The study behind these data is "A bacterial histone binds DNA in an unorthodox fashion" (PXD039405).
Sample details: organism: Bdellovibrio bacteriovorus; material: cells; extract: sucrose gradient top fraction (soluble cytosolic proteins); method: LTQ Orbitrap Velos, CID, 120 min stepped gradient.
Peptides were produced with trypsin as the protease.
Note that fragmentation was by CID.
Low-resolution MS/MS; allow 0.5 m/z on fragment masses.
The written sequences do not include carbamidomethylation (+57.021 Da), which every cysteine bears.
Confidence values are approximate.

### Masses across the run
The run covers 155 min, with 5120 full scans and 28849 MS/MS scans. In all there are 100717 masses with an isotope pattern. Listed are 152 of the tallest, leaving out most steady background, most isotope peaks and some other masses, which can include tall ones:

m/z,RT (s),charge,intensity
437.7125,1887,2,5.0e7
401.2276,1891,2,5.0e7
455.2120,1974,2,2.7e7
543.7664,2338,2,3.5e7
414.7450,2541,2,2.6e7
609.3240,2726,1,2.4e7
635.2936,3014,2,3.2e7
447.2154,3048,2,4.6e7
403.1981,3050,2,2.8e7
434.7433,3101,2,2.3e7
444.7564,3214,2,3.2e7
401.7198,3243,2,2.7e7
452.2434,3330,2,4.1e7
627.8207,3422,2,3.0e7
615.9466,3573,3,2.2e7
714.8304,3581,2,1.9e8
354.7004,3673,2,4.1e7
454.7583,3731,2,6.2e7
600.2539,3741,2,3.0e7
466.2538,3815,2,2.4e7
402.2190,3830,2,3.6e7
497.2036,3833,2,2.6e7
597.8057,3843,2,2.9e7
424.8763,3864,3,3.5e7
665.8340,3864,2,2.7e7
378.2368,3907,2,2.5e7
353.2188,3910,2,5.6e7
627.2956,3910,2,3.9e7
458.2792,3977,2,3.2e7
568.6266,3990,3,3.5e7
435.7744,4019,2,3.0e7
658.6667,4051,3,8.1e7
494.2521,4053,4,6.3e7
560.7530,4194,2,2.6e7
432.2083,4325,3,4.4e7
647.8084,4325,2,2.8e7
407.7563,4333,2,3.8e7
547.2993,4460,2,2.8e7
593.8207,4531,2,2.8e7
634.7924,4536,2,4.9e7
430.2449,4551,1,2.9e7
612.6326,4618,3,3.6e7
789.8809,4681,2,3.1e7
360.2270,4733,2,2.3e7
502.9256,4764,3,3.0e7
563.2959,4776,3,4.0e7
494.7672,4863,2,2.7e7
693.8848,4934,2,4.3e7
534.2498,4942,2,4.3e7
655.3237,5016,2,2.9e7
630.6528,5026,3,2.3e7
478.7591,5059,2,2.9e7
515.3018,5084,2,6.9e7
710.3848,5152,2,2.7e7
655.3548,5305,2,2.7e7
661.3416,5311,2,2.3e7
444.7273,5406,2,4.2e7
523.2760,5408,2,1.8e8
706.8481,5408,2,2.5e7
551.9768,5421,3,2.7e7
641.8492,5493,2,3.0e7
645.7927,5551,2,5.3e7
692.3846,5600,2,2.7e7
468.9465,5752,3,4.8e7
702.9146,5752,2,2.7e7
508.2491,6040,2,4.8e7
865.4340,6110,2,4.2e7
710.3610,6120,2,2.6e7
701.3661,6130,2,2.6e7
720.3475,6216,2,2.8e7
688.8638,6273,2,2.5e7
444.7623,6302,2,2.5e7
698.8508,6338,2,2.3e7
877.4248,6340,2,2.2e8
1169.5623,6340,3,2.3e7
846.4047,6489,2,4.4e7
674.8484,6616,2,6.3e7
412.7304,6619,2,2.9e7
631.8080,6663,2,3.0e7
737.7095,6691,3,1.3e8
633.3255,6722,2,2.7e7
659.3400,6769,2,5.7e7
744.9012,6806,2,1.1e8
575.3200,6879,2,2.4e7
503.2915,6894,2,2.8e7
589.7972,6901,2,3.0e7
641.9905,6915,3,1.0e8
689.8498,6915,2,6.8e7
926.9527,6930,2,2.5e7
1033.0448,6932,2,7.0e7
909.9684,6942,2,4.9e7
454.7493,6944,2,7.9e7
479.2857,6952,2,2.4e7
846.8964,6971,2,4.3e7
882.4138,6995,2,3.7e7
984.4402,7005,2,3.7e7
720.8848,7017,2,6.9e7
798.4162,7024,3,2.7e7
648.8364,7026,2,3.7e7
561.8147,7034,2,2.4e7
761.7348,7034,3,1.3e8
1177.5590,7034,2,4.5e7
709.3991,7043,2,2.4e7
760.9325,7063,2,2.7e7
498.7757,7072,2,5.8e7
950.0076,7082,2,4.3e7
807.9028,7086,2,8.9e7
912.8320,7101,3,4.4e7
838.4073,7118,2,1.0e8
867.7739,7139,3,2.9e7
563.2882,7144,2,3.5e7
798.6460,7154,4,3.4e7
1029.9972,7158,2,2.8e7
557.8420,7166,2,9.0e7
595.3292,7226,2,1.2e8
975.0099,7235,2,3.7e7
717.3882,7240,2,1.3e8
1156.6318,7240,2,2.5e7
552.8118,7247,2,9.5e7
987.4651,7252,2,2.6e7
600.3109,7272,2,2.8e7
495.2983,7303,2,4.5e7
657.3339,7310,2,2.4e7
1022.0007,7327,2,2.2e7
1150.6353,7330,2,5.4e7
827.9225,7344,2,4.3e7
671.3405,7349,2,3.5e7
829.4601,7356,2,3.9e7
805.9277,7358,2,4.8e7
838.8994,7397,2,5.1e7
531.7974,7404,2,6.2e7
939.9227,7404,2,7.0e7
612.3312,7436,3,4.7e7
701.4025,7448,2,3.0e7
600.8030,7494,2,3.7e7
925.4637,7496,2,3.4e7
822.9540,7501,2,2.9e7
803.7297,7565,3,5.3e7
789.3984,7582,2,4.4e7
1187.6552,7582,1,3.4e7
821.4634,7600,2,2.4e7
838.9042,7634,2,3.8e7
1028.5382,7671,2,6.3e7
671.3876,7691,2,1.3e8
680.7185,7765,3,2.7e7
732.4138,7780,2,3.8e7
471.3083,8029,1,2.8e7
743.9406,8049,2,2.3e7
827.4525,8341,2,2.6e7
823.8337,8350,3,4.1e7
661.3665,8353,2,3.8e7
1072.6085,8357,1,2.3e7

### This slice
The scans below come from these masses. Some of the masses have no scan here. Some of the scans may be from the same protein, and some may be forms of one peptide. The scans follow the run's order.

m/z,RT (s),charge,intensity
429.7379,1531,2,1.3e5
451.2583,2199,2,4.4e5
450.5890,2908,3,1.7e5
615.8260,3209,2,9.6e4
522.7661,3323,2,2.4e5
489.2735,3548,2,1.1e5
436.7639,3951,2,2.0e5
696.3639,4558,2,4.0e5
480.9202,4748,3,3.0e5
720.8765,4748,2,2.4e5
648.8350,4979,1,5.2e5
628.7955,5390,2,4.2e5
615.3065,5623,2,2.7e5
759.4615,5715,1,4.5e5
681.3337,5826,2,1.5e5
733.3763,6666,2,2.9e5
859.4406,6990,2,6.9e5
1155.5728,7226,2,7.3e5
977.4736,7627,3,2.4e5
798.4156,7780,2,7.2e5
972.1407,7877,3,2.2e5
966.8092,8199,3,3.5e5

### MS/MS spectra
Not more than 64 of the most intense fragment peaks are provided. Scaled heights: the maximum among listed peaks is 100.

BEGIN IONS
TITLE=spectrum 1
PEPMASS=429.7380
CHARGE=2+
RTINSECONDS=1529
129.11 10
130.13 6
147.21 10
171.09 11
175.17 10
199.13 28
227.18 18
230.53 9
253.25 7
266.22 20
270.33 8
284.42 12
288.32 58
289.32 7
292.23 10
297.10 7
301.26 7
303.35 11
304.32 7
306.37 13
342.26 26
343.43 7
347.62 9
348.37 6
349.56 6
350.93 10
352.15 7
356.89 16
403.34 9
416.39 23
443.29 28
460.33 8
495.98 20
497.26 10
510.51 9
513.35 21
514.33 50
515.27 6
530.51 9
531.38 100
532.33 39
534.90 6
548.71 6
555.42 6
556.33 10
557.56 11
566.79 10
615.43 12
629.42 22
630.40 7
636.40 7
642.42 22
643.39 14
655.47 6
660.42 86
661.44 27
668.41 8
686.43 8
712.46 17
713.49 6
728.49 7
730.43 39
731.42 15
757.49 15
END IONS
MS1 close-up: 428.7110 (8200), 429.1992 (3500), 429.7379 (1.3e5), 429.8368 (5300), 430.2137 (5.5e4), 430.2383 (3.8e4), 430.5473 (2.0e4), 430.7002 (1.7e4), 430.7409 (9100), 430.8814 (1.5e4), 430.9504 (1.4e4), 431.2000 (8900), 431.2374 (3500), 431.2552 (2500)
Best hit: TPEDLRK
Match probability: 95%
From: Membrane protein necessary for nodulation/competitiveness (nfeD, Q6MKS8)
Marked peaks: 147.21: y1, 171.09: a2, 199.13: b2, 266.22: y4^2, 303.35: y2, 416.39: y3, 443.29: b4, 513.35: y4-H2O, 514.33: y4-NH3, 515.27: y4-NH3 iso1, 531.38: y4, 532.33: y4 iso1, 556.33: b5, 642.42: y5-H2O, 660.42: y5, 661.44: y5 iso1, 712.46: b6, 713.49: b6 iso1, 757.49: y6

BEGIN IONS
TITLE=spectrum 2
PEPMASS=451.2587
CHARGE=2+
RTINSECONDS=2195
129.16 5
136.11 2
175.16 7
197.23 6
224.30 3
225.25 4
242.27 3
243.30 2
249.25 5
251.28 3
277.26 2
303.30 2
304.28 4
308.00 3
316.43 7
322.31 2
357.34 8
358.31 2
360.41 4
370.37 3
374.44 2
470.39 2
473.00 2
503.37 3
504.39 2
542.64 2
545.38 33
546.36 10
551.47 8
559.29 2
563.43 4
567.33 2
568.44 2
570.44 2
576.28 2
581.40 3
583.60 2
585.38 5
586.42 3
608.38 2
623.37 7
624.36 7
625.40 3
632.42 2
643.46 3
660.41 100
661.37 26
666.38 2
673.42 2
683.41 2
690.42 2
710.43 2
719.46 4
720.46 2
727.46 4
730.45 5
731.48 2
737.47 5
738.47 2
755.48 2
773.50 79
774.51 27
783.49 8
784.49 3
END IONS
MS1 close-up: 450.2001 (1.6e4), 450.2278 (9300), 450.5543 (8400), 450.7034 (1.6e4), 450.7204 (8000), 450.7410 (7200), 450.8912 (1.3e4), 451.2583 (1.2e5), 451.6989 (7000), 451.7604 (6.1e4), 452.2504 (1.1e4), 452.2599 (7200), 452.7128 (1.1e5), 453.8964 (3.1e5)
Best hit: KLDLQER
Match probability: 99%
From: Two component response regulator (ragA, Q6MHZ0)
Marked peaks: 175.16: y1, 224.30: b2-H2O, 225.25: b2-NH3, 242.27: b2, 304.28: y2, 357.34: b3, 358.31: b3 iso1, 470.39: b4, 545.38: y4, 546.36: y4 iso1, 581.40: b5-NH3, 643.46: y5-NH3, 660.41: y5, 661.37: y5 iso1, 710.43: b6-NH3, 727.46: b6, 773.50: y6, 774.51: y6 iso1

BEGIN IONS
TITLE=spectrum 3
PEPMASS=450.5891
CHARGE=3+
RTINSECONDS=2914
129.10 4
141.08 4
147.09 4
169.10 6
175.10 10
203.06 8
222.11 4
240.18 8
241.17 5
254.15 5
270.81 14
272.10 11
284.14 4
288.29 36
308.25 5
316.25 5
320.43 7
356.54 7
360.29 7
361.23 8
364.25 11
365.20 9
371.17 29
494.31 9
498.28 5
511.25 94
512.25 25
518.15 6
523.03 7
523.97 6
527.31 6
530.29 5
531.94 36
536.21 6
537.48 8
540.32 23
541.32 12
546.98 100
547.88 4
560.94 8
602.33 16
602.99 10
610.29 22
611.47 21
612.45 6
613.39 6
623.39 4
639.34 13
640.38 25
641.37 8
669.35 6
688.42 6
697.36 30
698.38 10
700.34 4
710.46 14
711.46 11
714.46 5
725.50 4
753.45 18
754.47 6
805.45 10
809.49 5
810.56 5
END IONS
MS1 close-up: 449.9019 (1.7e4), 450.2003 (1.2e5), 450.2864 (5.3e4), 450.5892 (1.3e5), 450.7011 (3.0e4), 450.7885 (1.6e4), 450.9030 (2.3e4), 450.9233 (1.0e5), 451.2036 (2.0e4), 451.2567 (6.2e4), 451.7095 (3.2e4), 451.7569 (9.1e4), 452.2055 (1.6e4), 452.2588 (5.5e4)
Best hit: KEPSVVAVHDLR
Match probability: 99%
From: Membrane protein necessary for nodulation/competitiveness (nfeD, Q6MKS8)
Marked peaks: 175.10: y1, 240.18: b2-H2O, 270.81: y4^2 or y7^3, 288.29: y2, 498.28: y9^2, 531.94: b10^2, 540.32: y4, 546.98: y10^2, 602.33: y11-H2O^2, 623.39: b6-NH3, 639.34: y5, 640.38: b6, 641.37: b6 iso1, 710.46: y6, 809.49: y7

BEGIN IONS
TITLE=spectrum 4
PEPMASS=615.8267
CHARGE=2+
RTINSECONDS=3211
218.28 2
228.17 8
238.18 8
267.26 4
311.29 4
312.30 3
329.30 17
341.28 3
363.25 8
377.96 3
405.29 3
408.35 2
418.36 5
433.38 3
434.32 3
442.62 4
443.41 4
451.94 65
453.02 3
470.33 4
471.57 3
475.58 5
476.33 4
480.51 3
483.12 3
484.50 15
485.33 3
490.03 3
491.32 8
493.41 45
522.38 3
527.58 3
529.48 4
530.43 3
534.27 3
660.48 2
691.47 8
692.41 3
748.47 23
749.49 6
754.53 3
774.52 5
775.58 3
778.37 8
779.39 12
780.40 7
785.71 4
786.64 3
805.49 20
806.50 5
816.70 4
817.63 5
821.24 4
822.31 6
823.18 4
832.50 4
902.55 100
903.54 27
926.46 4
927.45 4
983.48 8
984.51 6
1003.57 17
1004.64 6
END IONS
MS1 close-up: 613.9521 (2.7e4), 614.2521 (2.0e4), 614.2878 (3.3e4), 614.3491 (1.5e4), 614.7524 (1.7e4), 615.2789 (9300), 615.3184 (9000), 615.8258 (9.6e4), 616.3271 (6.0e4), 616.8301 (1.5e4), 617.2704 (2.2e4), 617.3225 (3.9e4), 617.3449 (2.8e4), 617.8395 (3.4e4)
Best hit: INTPGGSLQSTR
Match probability: 99%
From: Membrane protein necessary for nodulation/competitiveness (nfeD, Q6MKS8)
Marked peaks: 228.17: b2, 311.29: b3-H2O, 329.30: b3, 363.25: y3, 408.35: b4-H2O, 451.94: y9^2, 491.32: y4, 493.41: y10-H2O^2, 522.38: b6-H2O, 691.47: y6, 692.41: y6 iso1, 748.47: y7, 749.49: y7 iso1, 805.49: y8, 806.50: y8 iso1, 902.55: y9, 903.54: y9 iso1, 1003.57: y10, 1004.64: y10 iso1

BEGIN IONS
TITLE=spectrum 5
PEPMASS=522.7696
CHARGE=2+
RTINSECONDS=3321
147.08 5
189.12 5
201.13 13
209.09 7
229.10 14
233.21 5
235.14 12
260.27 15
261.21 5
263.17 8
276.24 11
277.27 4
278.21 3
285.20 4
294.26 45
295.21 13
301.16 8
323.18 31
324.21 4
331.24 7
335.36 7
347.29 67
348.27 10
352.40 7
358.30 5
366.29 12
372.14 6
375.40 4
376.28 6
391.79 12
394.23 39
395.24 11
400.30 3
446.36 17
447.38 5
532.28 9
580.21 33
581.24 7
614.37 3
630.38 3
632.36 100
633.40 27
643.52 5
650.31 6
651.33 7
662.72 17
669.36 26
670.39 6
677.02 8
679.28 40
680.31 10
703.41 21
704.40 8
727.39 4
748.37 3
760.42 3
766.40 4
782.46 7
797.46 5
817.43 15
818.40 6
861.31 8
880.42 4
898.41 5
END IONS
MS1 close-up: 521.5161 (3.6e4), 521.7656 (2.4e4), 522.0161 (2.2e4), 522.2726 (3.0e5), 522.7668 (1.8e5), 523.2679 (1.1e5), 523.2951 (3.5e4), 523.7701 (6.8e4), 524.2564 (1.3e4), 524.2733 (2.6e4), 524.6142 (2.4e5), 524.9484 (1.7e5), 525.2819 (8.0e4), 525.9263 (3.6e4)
Best hit: DFIHHFTK
Match probability: 85%
Competing matches: EPGGADAVSLK selected as M+1 [5%]
From: Succinate-semialdehyde dehydrogenase (NADP+) (gabD, Q6MLS9)
Marked peaks under the best match: 147.08: y1, 235.14: a2, 263.17: b2, 335.36: y5^2, 358.30: b3-H2O, 376.28: b3, 391.79: y6^2, 532.28: y4, 632.36: b5-H2O, 633.40: b5-H2O iso1, 650.31: b5, 651.33: y5-H2O, 669.36: y5, 670.39: y5 iso1, 782.46: y6, 797.46: b6, 880.42: b7-H2O, 898.41: b7

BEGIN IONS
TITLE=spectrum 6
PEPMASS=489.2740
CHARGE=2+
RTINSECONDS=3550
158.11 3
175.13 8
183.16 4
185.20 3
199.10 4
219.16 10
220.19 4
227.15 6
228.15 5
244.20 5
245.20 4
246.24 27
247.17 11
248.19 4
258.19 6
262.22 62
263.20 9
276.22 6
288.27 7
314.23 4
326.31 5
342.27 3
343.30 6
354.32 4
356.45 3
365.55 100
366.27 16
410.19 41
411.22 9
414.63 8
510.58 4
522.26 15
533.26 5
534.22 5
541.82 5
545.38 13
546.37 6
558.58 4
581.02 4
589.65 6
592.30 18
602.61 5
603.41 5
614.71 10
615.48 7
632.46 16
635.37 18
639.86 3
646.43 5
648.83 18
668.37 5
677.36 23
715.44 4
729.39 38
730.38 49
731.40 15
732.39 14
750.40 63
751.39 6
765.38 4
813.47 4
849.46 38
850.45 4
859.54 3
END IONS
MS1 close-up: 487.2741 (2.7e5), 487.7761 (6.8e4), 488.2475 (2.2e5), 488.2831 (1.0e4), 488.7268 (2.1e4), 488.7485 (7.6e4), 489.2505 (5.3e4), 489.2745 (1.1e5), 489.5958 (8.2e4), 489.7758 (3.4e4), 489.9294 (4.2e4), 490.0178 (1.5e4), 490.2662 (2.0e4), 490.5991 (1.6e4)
Best hit: KVDLFEAR
Match probability: 99%
From: Phosphonate ABC transporter ATP-binding protein (B9G79_14215, A0A1Z3NB12)
Marked peaks: 158.11: y1-NH3, 175.13: y1, 246.24: y2, 326.31: b3-NH3, 343.30: b3, 522.26: y4, 603.41: b5, 635.37: y5, 715.44: b6-NH3, 750.40: y6, 751.39: y6 iso1, 849.46: y7, 850.45: y7 iso1

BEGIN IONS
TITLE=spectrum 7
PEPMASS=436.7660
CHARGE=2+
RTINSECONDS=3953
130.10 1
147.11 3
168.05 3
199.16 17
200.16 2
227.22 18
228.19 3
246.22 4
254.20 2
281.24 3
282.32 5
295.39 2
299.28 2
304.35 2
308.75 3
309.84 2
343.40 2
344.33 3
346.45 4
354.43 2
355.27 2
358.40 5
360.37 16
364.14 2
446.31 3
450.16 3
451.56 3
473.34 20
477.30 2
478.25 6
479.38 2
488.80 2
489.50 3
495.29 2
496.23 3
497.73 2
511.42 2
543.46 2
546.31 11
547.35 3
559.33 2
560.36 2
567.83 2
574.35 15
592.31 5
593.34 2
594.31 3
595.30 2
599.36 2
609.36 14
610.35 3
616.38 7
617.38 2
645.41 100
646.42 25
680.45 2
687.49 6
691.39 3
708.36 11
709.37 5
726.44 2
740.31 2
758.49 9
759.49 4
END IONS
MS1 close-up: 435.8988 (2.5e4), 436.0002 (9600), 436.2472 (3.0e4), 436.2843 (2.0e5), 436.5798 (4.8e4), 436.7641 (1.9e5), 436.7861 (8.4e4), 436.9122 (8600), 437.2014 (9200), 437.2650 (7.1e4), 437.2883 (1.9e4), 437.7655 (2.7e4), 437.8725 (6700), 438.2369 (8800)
Best hit: QGLTLNVK
Match probability: 99%
From: Membrane protein necessary for nodulation/competitiveness (nfeD, Q6MKS8)
Marked peaks: 147.11: y1, 168.05: b2-H2O, 246.22: y2, 281.24: b3-H2O, 299.28: b3, 360.37: y3, 473.34: y4, 495.29: b5-H2O, 496.23: b5-NH3, 574.35: y5, 609.36: b6-H2O, 687.49: y6, 708.36: b7-H2O

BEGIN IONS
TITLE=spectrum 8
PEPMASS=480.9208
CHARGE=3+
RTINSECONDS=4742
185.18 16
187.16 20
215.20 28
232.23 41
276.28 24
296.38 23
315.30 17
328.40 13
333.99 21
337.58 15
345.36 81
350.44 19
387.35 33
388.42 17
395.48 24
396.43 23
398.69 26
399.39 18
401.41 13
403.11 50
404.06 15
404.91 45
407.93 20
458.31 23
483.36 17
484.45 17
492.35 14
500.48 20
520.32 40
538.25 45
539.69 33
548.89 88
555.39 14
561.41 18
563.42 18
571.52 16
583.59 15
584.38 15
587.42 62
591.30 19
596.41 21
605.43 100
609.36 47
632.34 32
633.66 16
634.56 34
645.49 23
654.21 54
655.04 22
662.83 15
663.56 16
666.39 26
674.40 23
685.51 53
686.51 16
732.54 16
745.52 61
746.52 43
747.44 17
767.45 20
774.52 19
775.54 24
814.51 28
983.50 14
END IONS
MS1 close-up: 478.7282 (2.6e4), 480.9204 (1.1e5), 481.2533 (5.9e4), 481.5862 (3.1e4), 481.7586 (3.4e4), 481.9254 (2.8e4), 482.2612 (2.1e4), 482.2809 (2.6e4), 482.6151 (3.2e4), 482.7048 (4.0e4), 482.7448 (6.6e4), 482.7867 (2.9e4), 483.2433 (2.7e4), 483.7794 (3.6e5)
Best hit: HADLTAGTSELIGR
Match probability: 99%
From: Succinate-semialdehyde dehydrogenase (NADP+) (gabD, Q6MLS9)
Marked peaks: 215.20: y2-NH3, 232.23: y2, 333.99: b7^2, 345.36: y3, 458.31: y4, 483.36: b10-H2O^2, 492.35: b10^2, 520.32: b5-H2O, 538.25: b5, 548.89: b11^2, 587.42: y5, 596.41: b12-H2O^2, 605.43: b12^2, 609.36: b6, 666.39: b7, 674.40: y6, 767.45: b8, 775.54: y7, 814.51: y8-H2O, 983.50: b10

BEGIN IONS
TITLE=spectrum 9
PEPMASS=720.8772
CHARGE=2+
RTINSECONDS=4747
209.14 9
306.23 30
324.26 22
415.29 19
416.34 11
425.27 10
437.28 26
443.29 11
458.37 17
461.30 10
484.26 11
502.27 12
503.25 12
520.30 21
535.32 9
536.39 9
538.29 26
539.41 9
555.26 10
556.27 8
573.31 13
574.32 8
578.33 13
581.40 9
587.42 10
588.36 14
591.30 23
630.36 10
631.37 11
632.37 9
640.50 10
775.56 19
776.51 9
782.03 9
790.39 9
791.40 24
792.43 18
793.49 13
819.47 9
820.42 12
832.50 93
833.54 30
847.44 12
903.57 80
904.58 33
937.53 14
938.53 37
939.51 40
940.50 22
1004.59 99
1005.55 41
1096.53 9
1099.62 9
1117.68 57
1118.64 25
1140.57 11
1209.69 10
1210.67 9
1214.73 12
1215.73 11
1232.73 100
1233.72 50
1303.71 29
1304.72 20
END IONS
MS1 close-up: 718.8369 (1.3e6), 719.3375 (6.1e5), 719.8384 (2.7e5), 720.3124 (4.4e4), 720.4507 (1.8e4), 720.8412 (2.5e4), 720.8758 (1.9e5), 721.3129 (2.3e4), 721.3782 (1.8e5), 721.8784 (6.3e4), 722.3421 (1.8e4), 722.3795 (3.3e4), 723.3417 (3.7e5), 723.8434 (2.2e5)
The same neutral mass as scan 8, in a different charge state and at about the same time. Recurring here: that scan's b5, y4, y5 and y7.
Best hit: HADLTAGTSELIGR
Match probability: 99%
From: Succinate-semialdehyde dehydrogenase (NADP+) (gabD, Q6MLS9)
Marked peaks: 209.14: b2, 306.23: b3-H2O, 324.26: b3, 437.28: b4, 458.37: y4, 520.30: b5-H2O, 538.29: b5, 539.41: b5 iso1, 581.40: a6, 587.42: y5, 591.30: b6-H2O, 775.56: y7, 776.51: y7 iso1, 832.50: y8, 833.54: y8 iso1, 903.57: y9, 904.58: y9 iso1, 1004.59: y10, 1005.55: y10 iso1, 1096.53: b11, 1099.62: y11-H2O, 1117.68: y11, 1118.64: y11 iso1, 1209.69: b12, 1210.67: b12 iso1, 1214.73: y12-H2O, 1215.73: y12-H2O iso1, 1232.73: y12, 1233.72: y12 iso1, 1303.71: y13, 1304.72: y13 iso1

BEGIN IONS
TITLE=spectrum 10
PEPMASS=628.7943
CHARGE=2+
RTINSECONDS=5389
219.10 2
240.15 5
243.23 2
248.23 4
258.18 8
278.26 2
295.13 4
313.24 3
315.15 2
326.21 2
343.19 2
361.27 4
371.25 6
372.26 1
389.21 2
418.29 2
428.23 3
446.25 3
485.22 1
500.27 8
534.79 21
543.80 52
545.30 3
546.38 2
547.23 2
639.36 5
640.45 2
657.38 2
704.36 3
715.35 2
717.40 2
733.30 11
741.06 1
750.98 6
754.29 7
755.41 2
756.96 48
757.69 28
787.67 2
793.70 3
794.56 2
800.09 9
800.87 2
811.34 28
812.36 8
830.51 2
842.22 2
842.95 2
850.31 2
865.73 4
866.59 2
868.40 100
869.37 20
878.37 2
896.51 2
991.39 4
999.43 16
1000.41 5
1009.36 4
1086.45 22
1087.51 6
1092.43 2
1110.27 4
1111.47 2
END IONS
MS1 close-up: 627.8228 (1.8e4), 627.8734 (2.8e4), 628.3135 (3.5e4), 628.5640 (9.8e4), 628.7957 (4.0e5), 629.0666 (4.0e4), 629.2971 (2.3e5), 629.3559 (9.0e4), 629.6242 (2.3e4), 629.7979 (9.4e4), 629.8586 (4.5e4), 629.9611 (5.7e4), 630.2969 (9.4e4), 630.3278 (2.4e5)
Best hit: GLSMGGDDYLTK
Match probability: 99%
From: Two component response regulator (ragA, Q6MHZ0)
Marked peaks: 240.15: b3-H2O, 248.23: y2, 258.18: b3, 343.19: y3-H2O, 371.25: b4-H2O, 372.26: b4-H2O iso1, 389.21: b4, 428.23: b5-H2O, 446.25: b5, 485.22: b6-H2O, 500.27: y9^2, 534.79: y10-H2O^2, 543.80: y10^2, 639.36: y5, 640.45: y5 iso1, 733.30: b8, 754.29: y6, 755.41: y6 iso1, 811.34: y7, 812.36: y7 iso1, 850.31: y8-H2O, 868.40: y8, 869.37: y8 iso1, 878.37: b9-H2O, 991.39: b10-H2O, 999.43: y9, 1000.41: y9 iso1, 1009.36: b10, 1086.45: y10, 1087.51: y10 iso1, 1092.43: b11-H2O

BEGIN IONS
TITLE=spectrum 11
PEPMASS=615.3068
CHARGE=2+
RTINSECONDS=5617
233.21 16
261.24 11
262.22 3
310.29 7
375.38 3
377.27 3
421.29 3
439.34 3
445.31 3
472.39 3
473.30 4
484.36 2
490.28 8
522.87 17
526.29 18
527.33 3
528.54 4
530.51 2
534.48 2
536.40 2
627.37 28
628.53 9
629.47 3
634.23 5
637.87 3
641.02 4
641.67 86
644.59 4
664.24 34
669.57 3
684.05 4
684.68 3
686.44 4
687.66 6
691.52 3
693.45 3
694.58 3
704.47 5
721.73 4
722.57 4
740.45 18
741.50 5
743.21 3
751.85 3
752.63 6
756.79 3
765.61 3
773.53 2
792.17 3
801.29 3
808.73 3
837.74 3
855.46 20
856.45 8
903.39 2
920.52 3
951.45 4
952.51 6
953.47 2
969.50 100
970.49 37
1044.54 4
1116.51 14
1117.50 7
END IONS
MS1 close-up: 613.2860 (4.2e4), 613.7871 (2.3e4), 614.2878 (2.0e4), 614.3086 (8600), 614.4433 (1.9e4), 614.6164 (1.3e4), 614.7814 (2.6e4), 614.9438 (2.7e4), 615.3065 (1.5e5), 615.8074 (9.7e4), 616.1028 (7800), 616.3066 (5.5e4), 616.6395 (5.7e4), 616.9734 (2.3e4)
Best hit: IFNDLTSEYK
Match probability: 99%
From: Succinate-semialdehyde dehydrogenase (NADP+) (gabD, Q6MLS9)
Marked peaks: 233.21: a2, 261.24: b2, 310.29: y2, 375.38: b3, 421.29: y3-H2O, 439.34: y3, 472.39: b4-H2O, 473.30: b4-NH3, 490.28: b4, 526.29: y4, 527.33: y4 iso1, 627.37: y5, 628.53: y5 iso1, 686.44: b6-H2O, 704.47: b6, 740.45: y6, 741.50: y6 iso1, 773.53: b7-H2O, 855.46: y7, 856.45: y7 iso1, 903.39: b8-NH3, 920.52: b8, 951.45: y8-H2O, 952.51: y8-NH3, 953.47: y8-NH3 iso1, 969.50: y8, 970.49: y8 iso1, 1116.51: y9, 1117.50: y9 iso1

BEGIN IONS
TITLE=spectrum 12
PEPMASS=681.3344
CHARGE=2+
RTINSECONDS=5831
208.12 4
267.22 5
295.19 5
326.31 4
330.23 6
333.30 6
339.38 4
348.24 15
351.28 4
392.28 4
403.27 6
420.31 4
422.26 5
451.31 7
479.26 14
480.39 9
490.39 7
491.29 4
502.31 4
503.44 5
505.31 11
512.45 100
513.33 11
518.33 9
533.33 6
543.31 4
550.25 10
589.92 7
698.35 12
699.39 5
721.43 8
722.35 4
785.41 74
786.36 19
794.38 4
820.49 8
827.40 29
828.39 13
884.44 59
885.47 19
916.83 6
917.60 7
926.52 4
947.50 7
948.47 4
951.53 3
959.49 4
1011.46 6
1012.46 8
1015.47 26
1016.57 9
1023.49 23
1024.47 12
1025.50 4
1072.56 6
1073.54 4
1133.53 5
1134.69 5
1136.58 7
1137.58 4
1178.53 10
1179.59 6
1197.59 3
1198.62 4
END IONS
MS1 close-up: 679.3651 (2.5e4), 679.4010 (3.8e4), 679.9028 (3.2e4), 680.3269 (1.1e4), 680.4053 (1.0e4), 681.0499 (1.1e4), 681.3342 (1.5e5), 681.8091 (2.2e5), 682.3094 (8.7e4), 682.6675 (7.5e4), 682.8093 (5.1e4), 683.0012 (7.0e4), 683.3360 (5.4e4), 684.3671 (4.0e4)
Best hit: QPIPVESMM(ox)WK
Match probability: 65%
Competing matches: QPIPVESM(ox)MWK [30%]
From: (DCTP deaminase), deoxycytidine triphosphate deaminase (dcd, Q6MKH9)
Marked peaks under the best match: 208.12: b2-H2O, 333.30: y2, 339.38: b3, 512.45: y8^2, 518.33: b5-NH3, 698.35: y5, 699.39: y5 iso1, 827.40: y6, 828.39: y6 iso1, 926.52: y7, 1011.46: b9-H2O, 1012.46: b9-NH3, 1023.49: y8, 1024.47: y8 iso1, 1136.58: y9, 1137.58: y9 iso1, 1197.59: b10-H2O, 1198.62: b10-NH3

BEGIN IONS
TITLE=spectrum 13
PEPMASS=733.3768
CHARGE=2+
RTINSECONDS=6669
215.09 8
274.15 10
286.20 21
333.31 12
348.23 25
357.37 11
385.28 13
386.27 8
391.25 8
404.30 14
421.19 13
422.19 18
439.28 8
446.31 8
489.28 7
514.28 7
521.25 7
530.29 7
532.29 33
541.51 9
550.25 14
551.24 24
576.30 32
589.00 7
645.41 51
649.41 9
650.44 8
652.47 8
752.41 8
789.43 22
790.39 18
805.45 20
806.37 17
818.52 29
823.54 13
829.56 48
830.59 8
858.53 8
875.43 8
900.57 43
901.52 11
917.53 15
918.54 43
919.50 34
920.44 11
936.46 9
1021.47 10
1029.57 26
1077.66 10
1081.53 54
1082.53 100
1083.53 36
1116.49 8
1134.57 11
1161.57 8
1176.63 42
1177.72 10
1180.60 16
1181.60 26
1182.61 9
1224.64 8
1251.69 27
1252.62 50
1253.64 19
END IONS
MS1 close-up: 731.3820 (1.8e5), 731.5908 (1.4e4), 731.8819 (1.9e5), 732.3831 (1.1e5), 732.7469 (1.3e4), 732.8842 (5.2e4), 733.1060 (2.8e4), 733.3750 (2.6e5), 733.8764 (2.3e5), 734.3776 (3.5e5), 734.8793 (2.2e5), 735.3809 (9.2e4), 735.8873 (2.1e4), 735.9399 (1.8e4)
Best hit: TLAVYEDEVLDAK
Match probability: 99%
From: (DCTP deaminase), deoxycytidine triphosphate deaminase (dcd, Q6MKH9)
Marked peaks: 215.09: b2, 286.20: b3, 333.31: y3, 357.37: a4, 385.28: b4, 446.31: y4, 530.29: b5-H2O, 532.29: y9-H2O^2, 541.51: y9^2, 649.41: a6, 789.43: y7, 918.54: y8, 1081.53: y9, 1116.49: b10-NH3, 1180.60: y10, 1251.69: y11

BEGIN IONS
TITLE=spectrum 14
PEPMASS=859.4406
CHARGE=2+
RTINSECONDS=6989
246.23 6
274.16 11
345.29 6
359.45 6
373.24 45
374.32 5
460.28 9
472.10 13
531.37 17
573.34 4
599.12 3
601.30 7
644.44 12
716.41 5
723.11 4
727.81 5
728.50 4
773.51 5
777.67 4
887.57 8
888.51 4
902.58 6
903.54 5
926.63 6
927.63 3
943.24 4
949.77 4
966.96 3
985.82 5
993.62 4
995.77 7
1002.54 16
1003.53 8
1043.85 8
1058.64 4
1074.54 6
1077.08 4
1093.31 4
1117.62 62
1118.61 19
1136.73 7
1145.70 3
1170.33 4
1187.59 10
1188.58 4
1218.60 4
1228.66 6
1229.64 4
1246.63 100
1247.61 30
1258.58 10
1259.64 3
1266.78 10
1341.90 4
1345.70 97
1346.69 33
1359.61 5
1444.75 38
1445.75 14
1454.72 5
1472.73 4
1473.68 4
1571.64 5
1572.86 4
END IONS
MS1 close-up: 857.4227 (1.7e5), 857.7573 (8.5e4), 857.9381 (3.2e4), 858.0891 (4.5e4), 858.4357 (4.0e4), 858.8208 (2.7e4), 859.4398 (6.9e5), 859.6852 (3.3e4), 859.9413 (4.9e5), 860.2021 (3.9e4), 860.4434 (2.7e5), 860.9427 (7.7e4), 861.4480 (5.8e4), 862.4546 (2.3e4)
Best hit: CLVVEDDNEIATIVK
Match probability: 99%
From: Two component response regulator (ragA, Q6MHZ0)
Marked peaks: 274.16: b2, 345.29: a3, 373.24: b3, 374.32: b3 iso1, 460.28: y4, 472.10: b4, 531.37: y5, 573.34: a5, 601.30: b5, 644.44: y6, 716.41: b6, 723.11: y13^2, 773.51: y7, 887.57: y8, 888.51: y8 iso1, 1002.54: y9, 1003.53: y9 iso1, 1074.54: b9, 1117.62: y10, 1118.61: y10 iso1, 1187.59: b10, 1188.58: b10 iso1, 1228.66: y11-H2O, 1246.63: y11, 1247.61: y11 iso1, 1258.58: b11, 1259.64: b11 iso1, 1345.70: y12, 1346.69: y12 iso1, 1359.61: b12, 1444.75: y13, 1445.75: y13 iso1, 1454.72: b13-H2O, 1472.73: b13, 1473.68: b13 iso1, 1571.64: b14

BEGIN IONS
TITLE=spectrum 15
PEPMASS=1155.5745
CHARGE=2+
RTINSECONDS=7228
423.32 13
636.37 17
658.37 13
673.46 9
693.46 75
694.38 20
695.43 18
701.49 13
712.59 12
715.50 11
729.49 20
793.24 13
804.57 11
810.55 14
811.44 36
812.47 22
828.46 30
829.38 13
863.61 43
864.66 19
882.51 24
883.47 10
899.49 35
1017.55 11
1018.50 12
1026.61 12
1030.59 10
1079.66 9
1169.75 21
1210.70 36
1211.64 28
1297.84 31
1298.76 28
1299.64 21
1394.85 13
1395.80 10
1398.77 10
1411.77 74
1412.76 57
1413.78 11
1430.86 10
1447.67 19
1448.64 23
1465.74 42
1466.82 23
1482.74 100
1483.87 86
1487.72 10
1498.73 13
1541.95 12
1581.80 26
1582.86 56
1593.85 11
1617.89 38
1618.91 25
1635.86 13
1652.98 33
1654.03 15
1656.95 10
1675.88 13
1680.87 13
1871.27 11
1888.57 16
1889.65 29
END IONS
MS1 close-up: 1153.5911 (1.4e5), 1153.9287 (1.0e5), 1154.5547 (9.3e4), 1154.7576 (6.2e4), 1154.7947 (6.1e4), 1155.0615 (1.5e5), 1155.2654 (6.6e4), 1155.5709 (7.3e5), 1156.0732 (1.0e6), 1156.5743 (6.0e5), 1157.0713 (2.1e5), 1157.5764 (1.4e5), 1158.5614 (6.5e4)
Best hit: NTEEALAVANSSPYGLGGGVFTR
Match probability: 99%
From: Succinate-semialdehyde dehydrogenase (NADP+) (gabD, Q6MLS9)
Marked peaks: 423.32: y3, 636.37: y6, 658.37: b6, 693.46: y7, 694.38: y7 iso1, 701.49: a7, 729.49: b7, 810.55: b8-H2O, 811.44: b8-NH3, 812.47: b8-NH3 iso1, 828.46: b8, 829.38: b8 iso1, 863.61: y9, 864.66: y9 iso1, 882.51: b9-NH3, 883.47: b9-NH3 iso1, 899.49: b9, 1026.61: y10, 1210.70: y12, 1211.64: y12 iso1, 1297.84: y13, 1298.76: y13 iso1, 1411.77: y14, 1412.76: y14 iso1, 1447.67: b14, 1465.74: y15-NH3, 1466.82: y15-NH3 iso1, 1482.74: y15, 1483.87: y15 iso1, 1487.72: b15-NH3, 1581.80: y16, 1617.89: b16, 1618.91: b16 iso1, 1635.86: y17-NH3, 1652.98: y17, 1654.03: y17 iso1, 1656.95: b17-H2O

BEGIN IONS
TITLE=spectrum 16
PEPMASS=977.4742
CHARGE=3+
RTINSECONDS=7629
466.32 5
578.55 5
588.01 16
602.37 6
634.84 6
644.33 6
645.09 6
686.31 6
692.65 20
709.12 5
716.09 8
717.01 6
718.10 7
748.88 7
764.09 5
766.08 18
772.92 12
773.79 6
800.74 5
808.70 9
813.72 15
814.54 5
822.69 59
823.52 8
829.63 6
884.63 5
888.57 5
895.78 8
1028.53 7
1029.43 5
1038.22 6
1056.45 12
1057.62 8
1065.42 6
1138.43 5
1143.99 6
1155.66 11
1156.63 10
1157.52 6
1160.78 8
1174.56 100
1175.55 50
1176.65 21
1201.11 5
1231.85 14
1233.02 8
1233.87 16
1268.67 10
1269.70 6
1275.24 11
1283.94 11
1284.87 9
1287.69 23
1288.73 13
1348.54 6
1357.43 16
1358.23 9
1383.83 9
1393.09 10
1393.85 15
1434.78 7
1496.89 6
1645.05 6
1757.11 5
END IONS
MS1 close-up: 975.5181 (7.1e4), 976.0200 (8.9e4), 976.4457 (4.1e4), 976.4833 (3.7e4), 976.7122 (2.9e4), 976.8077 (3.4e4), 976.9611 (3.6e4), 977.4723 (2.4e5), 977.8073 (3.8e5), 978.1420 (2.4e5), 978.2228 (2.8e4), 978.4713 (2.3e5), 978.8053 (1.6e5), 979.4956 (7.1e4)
Best hit: AQTNHYDIIVLDLM(ox)LPEM(ox)DGYTFAK
Match probability: 99%
From: Two component response regulator (ragA, Q6MHZ0)
Marked peaks: 466.32: y4, 578.55: b10^2, 588.01: y10^2, 634.84: b11^2, 644.33: y11^2, 686.31: y6, 692.65: b12^2, 718.10: y12^2, 748.88: b13^2, 813.72: b14-H2O^2, 822.69: b14^2, 888.57: y15^2, 1028.53: a9, 1056.45: b9 or b18-H2O^2, 1155.66: b10, 1174.56: y10, 1175.55: y10 iso1, 1268.67: b11, 1283.94: b22^2, 1287.69: y11, 1288.73: y11 iso1, 1357.43: b23^2 or y23-H2O^2, 1383.83: b12 or b24-H2O^2, 1393.09: b24^2, 1434.78: y12, 1496.89: b13

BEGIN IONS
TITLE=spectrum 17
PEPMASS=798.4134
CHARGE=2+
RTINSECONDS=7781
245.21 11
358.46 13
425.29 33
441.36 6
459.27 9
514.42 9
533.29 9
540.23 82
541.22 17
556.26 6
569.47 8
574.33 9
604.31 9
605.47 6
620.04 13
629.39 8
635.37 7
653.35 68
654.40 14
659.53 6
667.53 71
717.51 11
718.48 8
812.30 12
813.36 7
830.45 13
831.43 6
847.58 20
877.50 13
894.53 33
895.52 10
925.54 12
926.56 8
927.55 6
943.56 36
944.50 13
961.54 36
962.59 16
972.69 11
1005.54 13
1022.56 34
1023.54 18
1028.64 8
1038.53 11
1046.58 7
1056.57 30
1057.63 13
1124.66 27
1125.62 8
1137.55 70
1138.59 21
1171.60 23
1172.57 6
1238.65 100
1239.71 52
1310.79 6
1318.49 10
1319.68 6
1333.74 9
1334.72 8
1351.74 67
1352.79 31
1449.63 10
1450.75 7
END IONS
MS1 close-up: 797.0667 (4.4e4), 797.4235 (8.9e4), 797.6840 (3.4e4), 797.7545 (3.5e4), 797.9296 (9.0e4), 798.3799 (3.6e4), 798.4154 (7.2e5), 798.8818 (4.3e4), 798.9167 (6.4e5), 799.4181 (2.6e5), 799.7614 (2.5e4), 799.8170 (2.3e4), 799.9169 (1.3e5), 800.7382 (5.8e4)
Best hit: MILTDQQILDFMK
Match probability: 99%
From: (DCTP deaminase), deoxycytidine triphosphate deaminase (dcd, Q6MKH9)
Marked peaks: 245.21: b2, 425.29: y3, 441.36: b4-H2O, 459.27: b4, 540.23: y4, 541.22: y4 iso1, 556.26: b5-H2O, 569.47: y9^2, 574.33: b5, 620.04: y10^2, 635.37: y5-H2O, 653.35: y5, 654.40: y5 iso1, 667.53: y11-H2O^2, 830.45: b7, 831.43: b7 iso1, 877.50: y7-NH3, 894.53: y7, 895.52: y7 iso1, 925.54: b8-H2O, 943.56: b8, 944.50: b8 iso1, 1005.54: y8-NH3, 1022.56: y8, 1023.54: y8 iso1, 1028.64: a9, 1038.53: b9-H2O, 1056.57: b9, 1057.63: b9 iso1, 1137.55: y9, 1138.59: y9 iso1, 1171.60: b10, 1172.57: b10 iso1, 1238.65: y10, 1239.71: y10 iso1, 1333.74: y11-H2O, 1351.74: y11, 1352.79: y11 iso1, 1449.63: b12, 1450.75: b12 iso1

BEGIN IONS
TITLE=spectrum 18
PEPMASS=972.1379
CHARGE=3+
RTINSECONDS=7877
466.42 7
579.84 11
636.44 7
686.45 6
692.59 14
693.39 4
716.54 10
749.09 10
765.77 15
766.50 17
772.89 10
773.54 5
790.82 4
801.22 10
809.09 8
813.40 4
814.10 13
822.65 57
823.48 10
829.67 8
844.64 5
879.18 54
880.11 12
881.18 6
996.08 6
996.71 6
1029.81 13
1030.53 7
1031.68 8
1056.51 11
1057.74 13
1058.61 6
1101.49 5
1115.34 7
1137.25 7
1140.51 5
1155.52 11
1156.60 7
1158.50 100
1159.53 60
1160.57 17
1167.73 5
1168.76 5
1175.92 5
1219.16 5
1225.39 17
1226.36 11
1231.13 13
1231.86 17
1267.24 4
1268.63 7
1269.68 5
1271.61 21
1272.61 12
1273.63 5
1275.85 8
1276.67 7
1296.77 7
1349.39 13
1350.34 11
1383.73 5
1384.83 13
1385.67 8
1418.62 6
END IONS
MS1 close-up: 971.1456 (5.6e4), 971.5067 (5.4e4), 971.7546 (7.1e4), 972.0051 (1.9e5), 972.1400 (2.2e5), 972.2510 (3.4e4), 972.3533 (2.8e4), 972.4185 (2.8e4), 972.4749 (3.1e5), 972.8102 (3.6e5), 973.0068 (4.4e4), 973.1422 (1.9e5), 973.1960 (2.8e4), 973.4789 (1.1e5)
Against scan 16, this peptide measures about 16.01 Da lighter. Recurring here: that scan's b10, b11, b12^2, b13^2, b14^2, y4 and y6. Moved by the same mass, divided by the ion's charge: scan 16's b22^2 to 1275.85, b24^2 to 1384.83, y10 to 1158.50, y10^2 to 579.84, y11 to 1271.61.
Best hit: AQTNHYDIIVLDLM(ox)LPEMDGYTFAK
Match probability: 99%
From: Two component response regulator (ragA, Q6MHZ0)
Marked peaks: 466.42: y4, 579.84: y10^2, 636.44: y11^2, 686.45: y6, 692.59: b12^2, 749.09: b13^2, 766.50: y13^2, 801.22: y7, 822.65: b14^2, 879.18: b15^2, 1056.51: b9, 1057.74: b18^2, 1140.51: y10-H2O, 1155.52: b10, 1156.60: b10 iso1, 1158.50: y10, 1159.53: y10 iso1, 1225.39: b21^2, 1268.63: b11, 1269.68: b11 iso1, 1271.61: y11, 1272.61: y11 iso1, 1275.85: b22^2, 1349.39: b23^2 or y23-H2O^2, 1383.73: b12, 1384.83: b24^2, 1418.62: y12

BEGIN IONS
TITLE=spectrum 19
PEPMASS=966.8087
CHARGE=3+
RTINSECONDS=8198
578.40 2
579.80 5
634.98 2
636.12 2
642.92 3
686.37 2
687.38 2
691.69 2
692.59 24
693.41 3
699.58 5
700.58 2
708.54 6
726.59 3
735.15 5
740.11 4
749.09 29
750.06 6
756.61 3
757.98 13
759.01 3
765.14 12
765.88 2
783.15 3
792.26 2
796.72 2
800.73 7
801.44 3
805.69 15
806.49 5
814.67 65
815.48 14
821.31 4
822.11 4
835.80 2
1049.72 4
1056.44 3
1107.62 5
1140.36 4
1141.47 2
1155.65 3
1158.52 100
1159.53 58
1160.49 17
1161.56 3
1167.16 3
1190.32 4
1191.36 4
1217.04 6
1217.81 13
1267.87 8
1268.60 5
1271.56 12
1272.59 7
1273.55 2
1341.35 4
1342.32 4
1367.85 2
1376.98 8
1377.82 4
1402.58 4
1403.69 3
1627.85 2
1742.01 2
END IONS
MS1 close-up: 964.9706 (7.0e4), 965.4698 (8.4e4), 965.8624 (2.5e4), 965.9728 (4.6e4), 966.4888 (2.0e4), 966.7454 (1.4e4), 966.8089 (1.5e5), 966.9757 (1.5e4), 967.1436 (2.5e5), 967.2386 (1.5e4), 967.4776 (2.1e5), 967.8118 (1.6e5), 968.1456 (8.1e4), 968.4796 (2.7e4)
Compared with scan 18, the neutral mass is about 15.99 Da lighter. The peaks in common include scan 18's b11, b12^2, b13^2, y6, y7, y10, y10^2 and y11. Shifted by that mass, divided by the ion's charge: that scan's b14^2 to 814.67, b18^2 to 1049.72, b21^2 to 1217.04, b22^2 to 1267.87, b24^2 to 1376.98.
Best hit: AQTNHYDIIVLDLMLPEMDGYTFAK
Match probability: 99%
From: Two component response regulator (ragA, Q6MHZ0)
Marked peaks: 578.40: b10^2, 579.80: y10^2, 634.98: b11^2, 686.37: y6, 692.59: b12^2, 749.09: b13^2, 801.44: y7, 805.69: b14-H2O^2, 814.67: b14^2, 1049.72: b18^2, 1056.44: b9, 1155.65: b10, 1158.52: y10, 1159.53: y10 iso1, 1217.04: b21^2, 1267.87: b22^2, 1268.60: b11, 1271.56: y11, 1272.59: y11 iso1, 1376.98: b24^2, 1402.58: y12, 1403.69: y12 iso1, 1627.85: b14

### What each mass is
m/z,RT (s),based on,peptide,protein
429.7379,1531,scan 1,TPEDLRK,nfeD
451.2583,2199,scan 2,KLDLQER,ragA
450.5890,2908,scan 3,KEPSVVAVHDLR,nfeD
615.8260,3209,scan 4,INTPGGSLQSTR,nfeD
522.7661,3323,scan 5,DFIHHFTK,gabD
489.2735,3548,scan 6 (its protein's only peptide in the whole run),KVDLFEAR,Phosphonate ABC transporter ATP-binding protein (A0A1Z3NB12) (rests on one peptide)
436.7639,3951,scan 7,QGLTLNVK,nfeD
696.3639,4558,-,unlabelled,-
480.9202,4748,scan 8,HADLTAGTSELIGR,gabD
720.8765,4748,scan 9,HADLTAGTSELIGR,gabD
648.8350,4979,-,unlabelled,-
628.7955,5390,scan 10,GLSMGGDDYLTK,ragA
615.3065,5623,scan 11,IFNDLTSEYK,gabD
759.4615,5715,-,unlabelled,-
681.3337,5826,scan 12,QPIPVESMM(ox)WK (site uncertain),dcd
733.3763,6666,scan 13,TLAVYEDEVLDAK,dcd
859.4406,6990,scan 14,CLVVEDDNEIATIVK,ragA
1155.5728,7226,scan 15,NTEEALAVANSSPYGLGGGVFTR,gabD
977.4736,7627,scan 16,AQTNHYDIIVLDLM(ox)LPEM(ox)DGYTFAK,ragA
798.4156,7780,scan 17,MILTDQQILDFMK,dcd
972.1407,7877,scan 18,AQTNHYDIIVLDLM(ox)LPEMDGYTFAK,ragA
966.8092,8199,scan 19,AQTNHYDIIVLDLMLPEMDGYTFAK,ragA

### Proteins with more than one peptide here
- Scans 1, 3, 4 and 7: 4 peptides of Membrane protein necessary for nodulation/competitiveness (nfeD, Q6MKS8). These scans cover residues 58-69, 128-134, 204-215 and 414-421 of its 424 residues.
- Scans 2, 10, 14, 16, 18 and 19: 4 peptides of Two component response regulator (ragA, Q6MHZ0). These scans cover residues 3-17, 40-64, 90-101 and 148-154 of its 224 residues.
- Scans 5, 8, 9, 11 and 15: 4 peptides of Succinate-semialdehyde dehydrogenase (NADP+) (gabD, Q6MLS9). These scans cover residues 157-180, 279-286 and 364-386 of its 449 residues.
- Scans 12, 13 and 17: 3 peptides of (DCTP deaminase), deoxycytidine triphosphate deaminase (dcd, Q6MKH9). These scans cover residues 1-13, 39-51 and 165-175 of its 178 residues.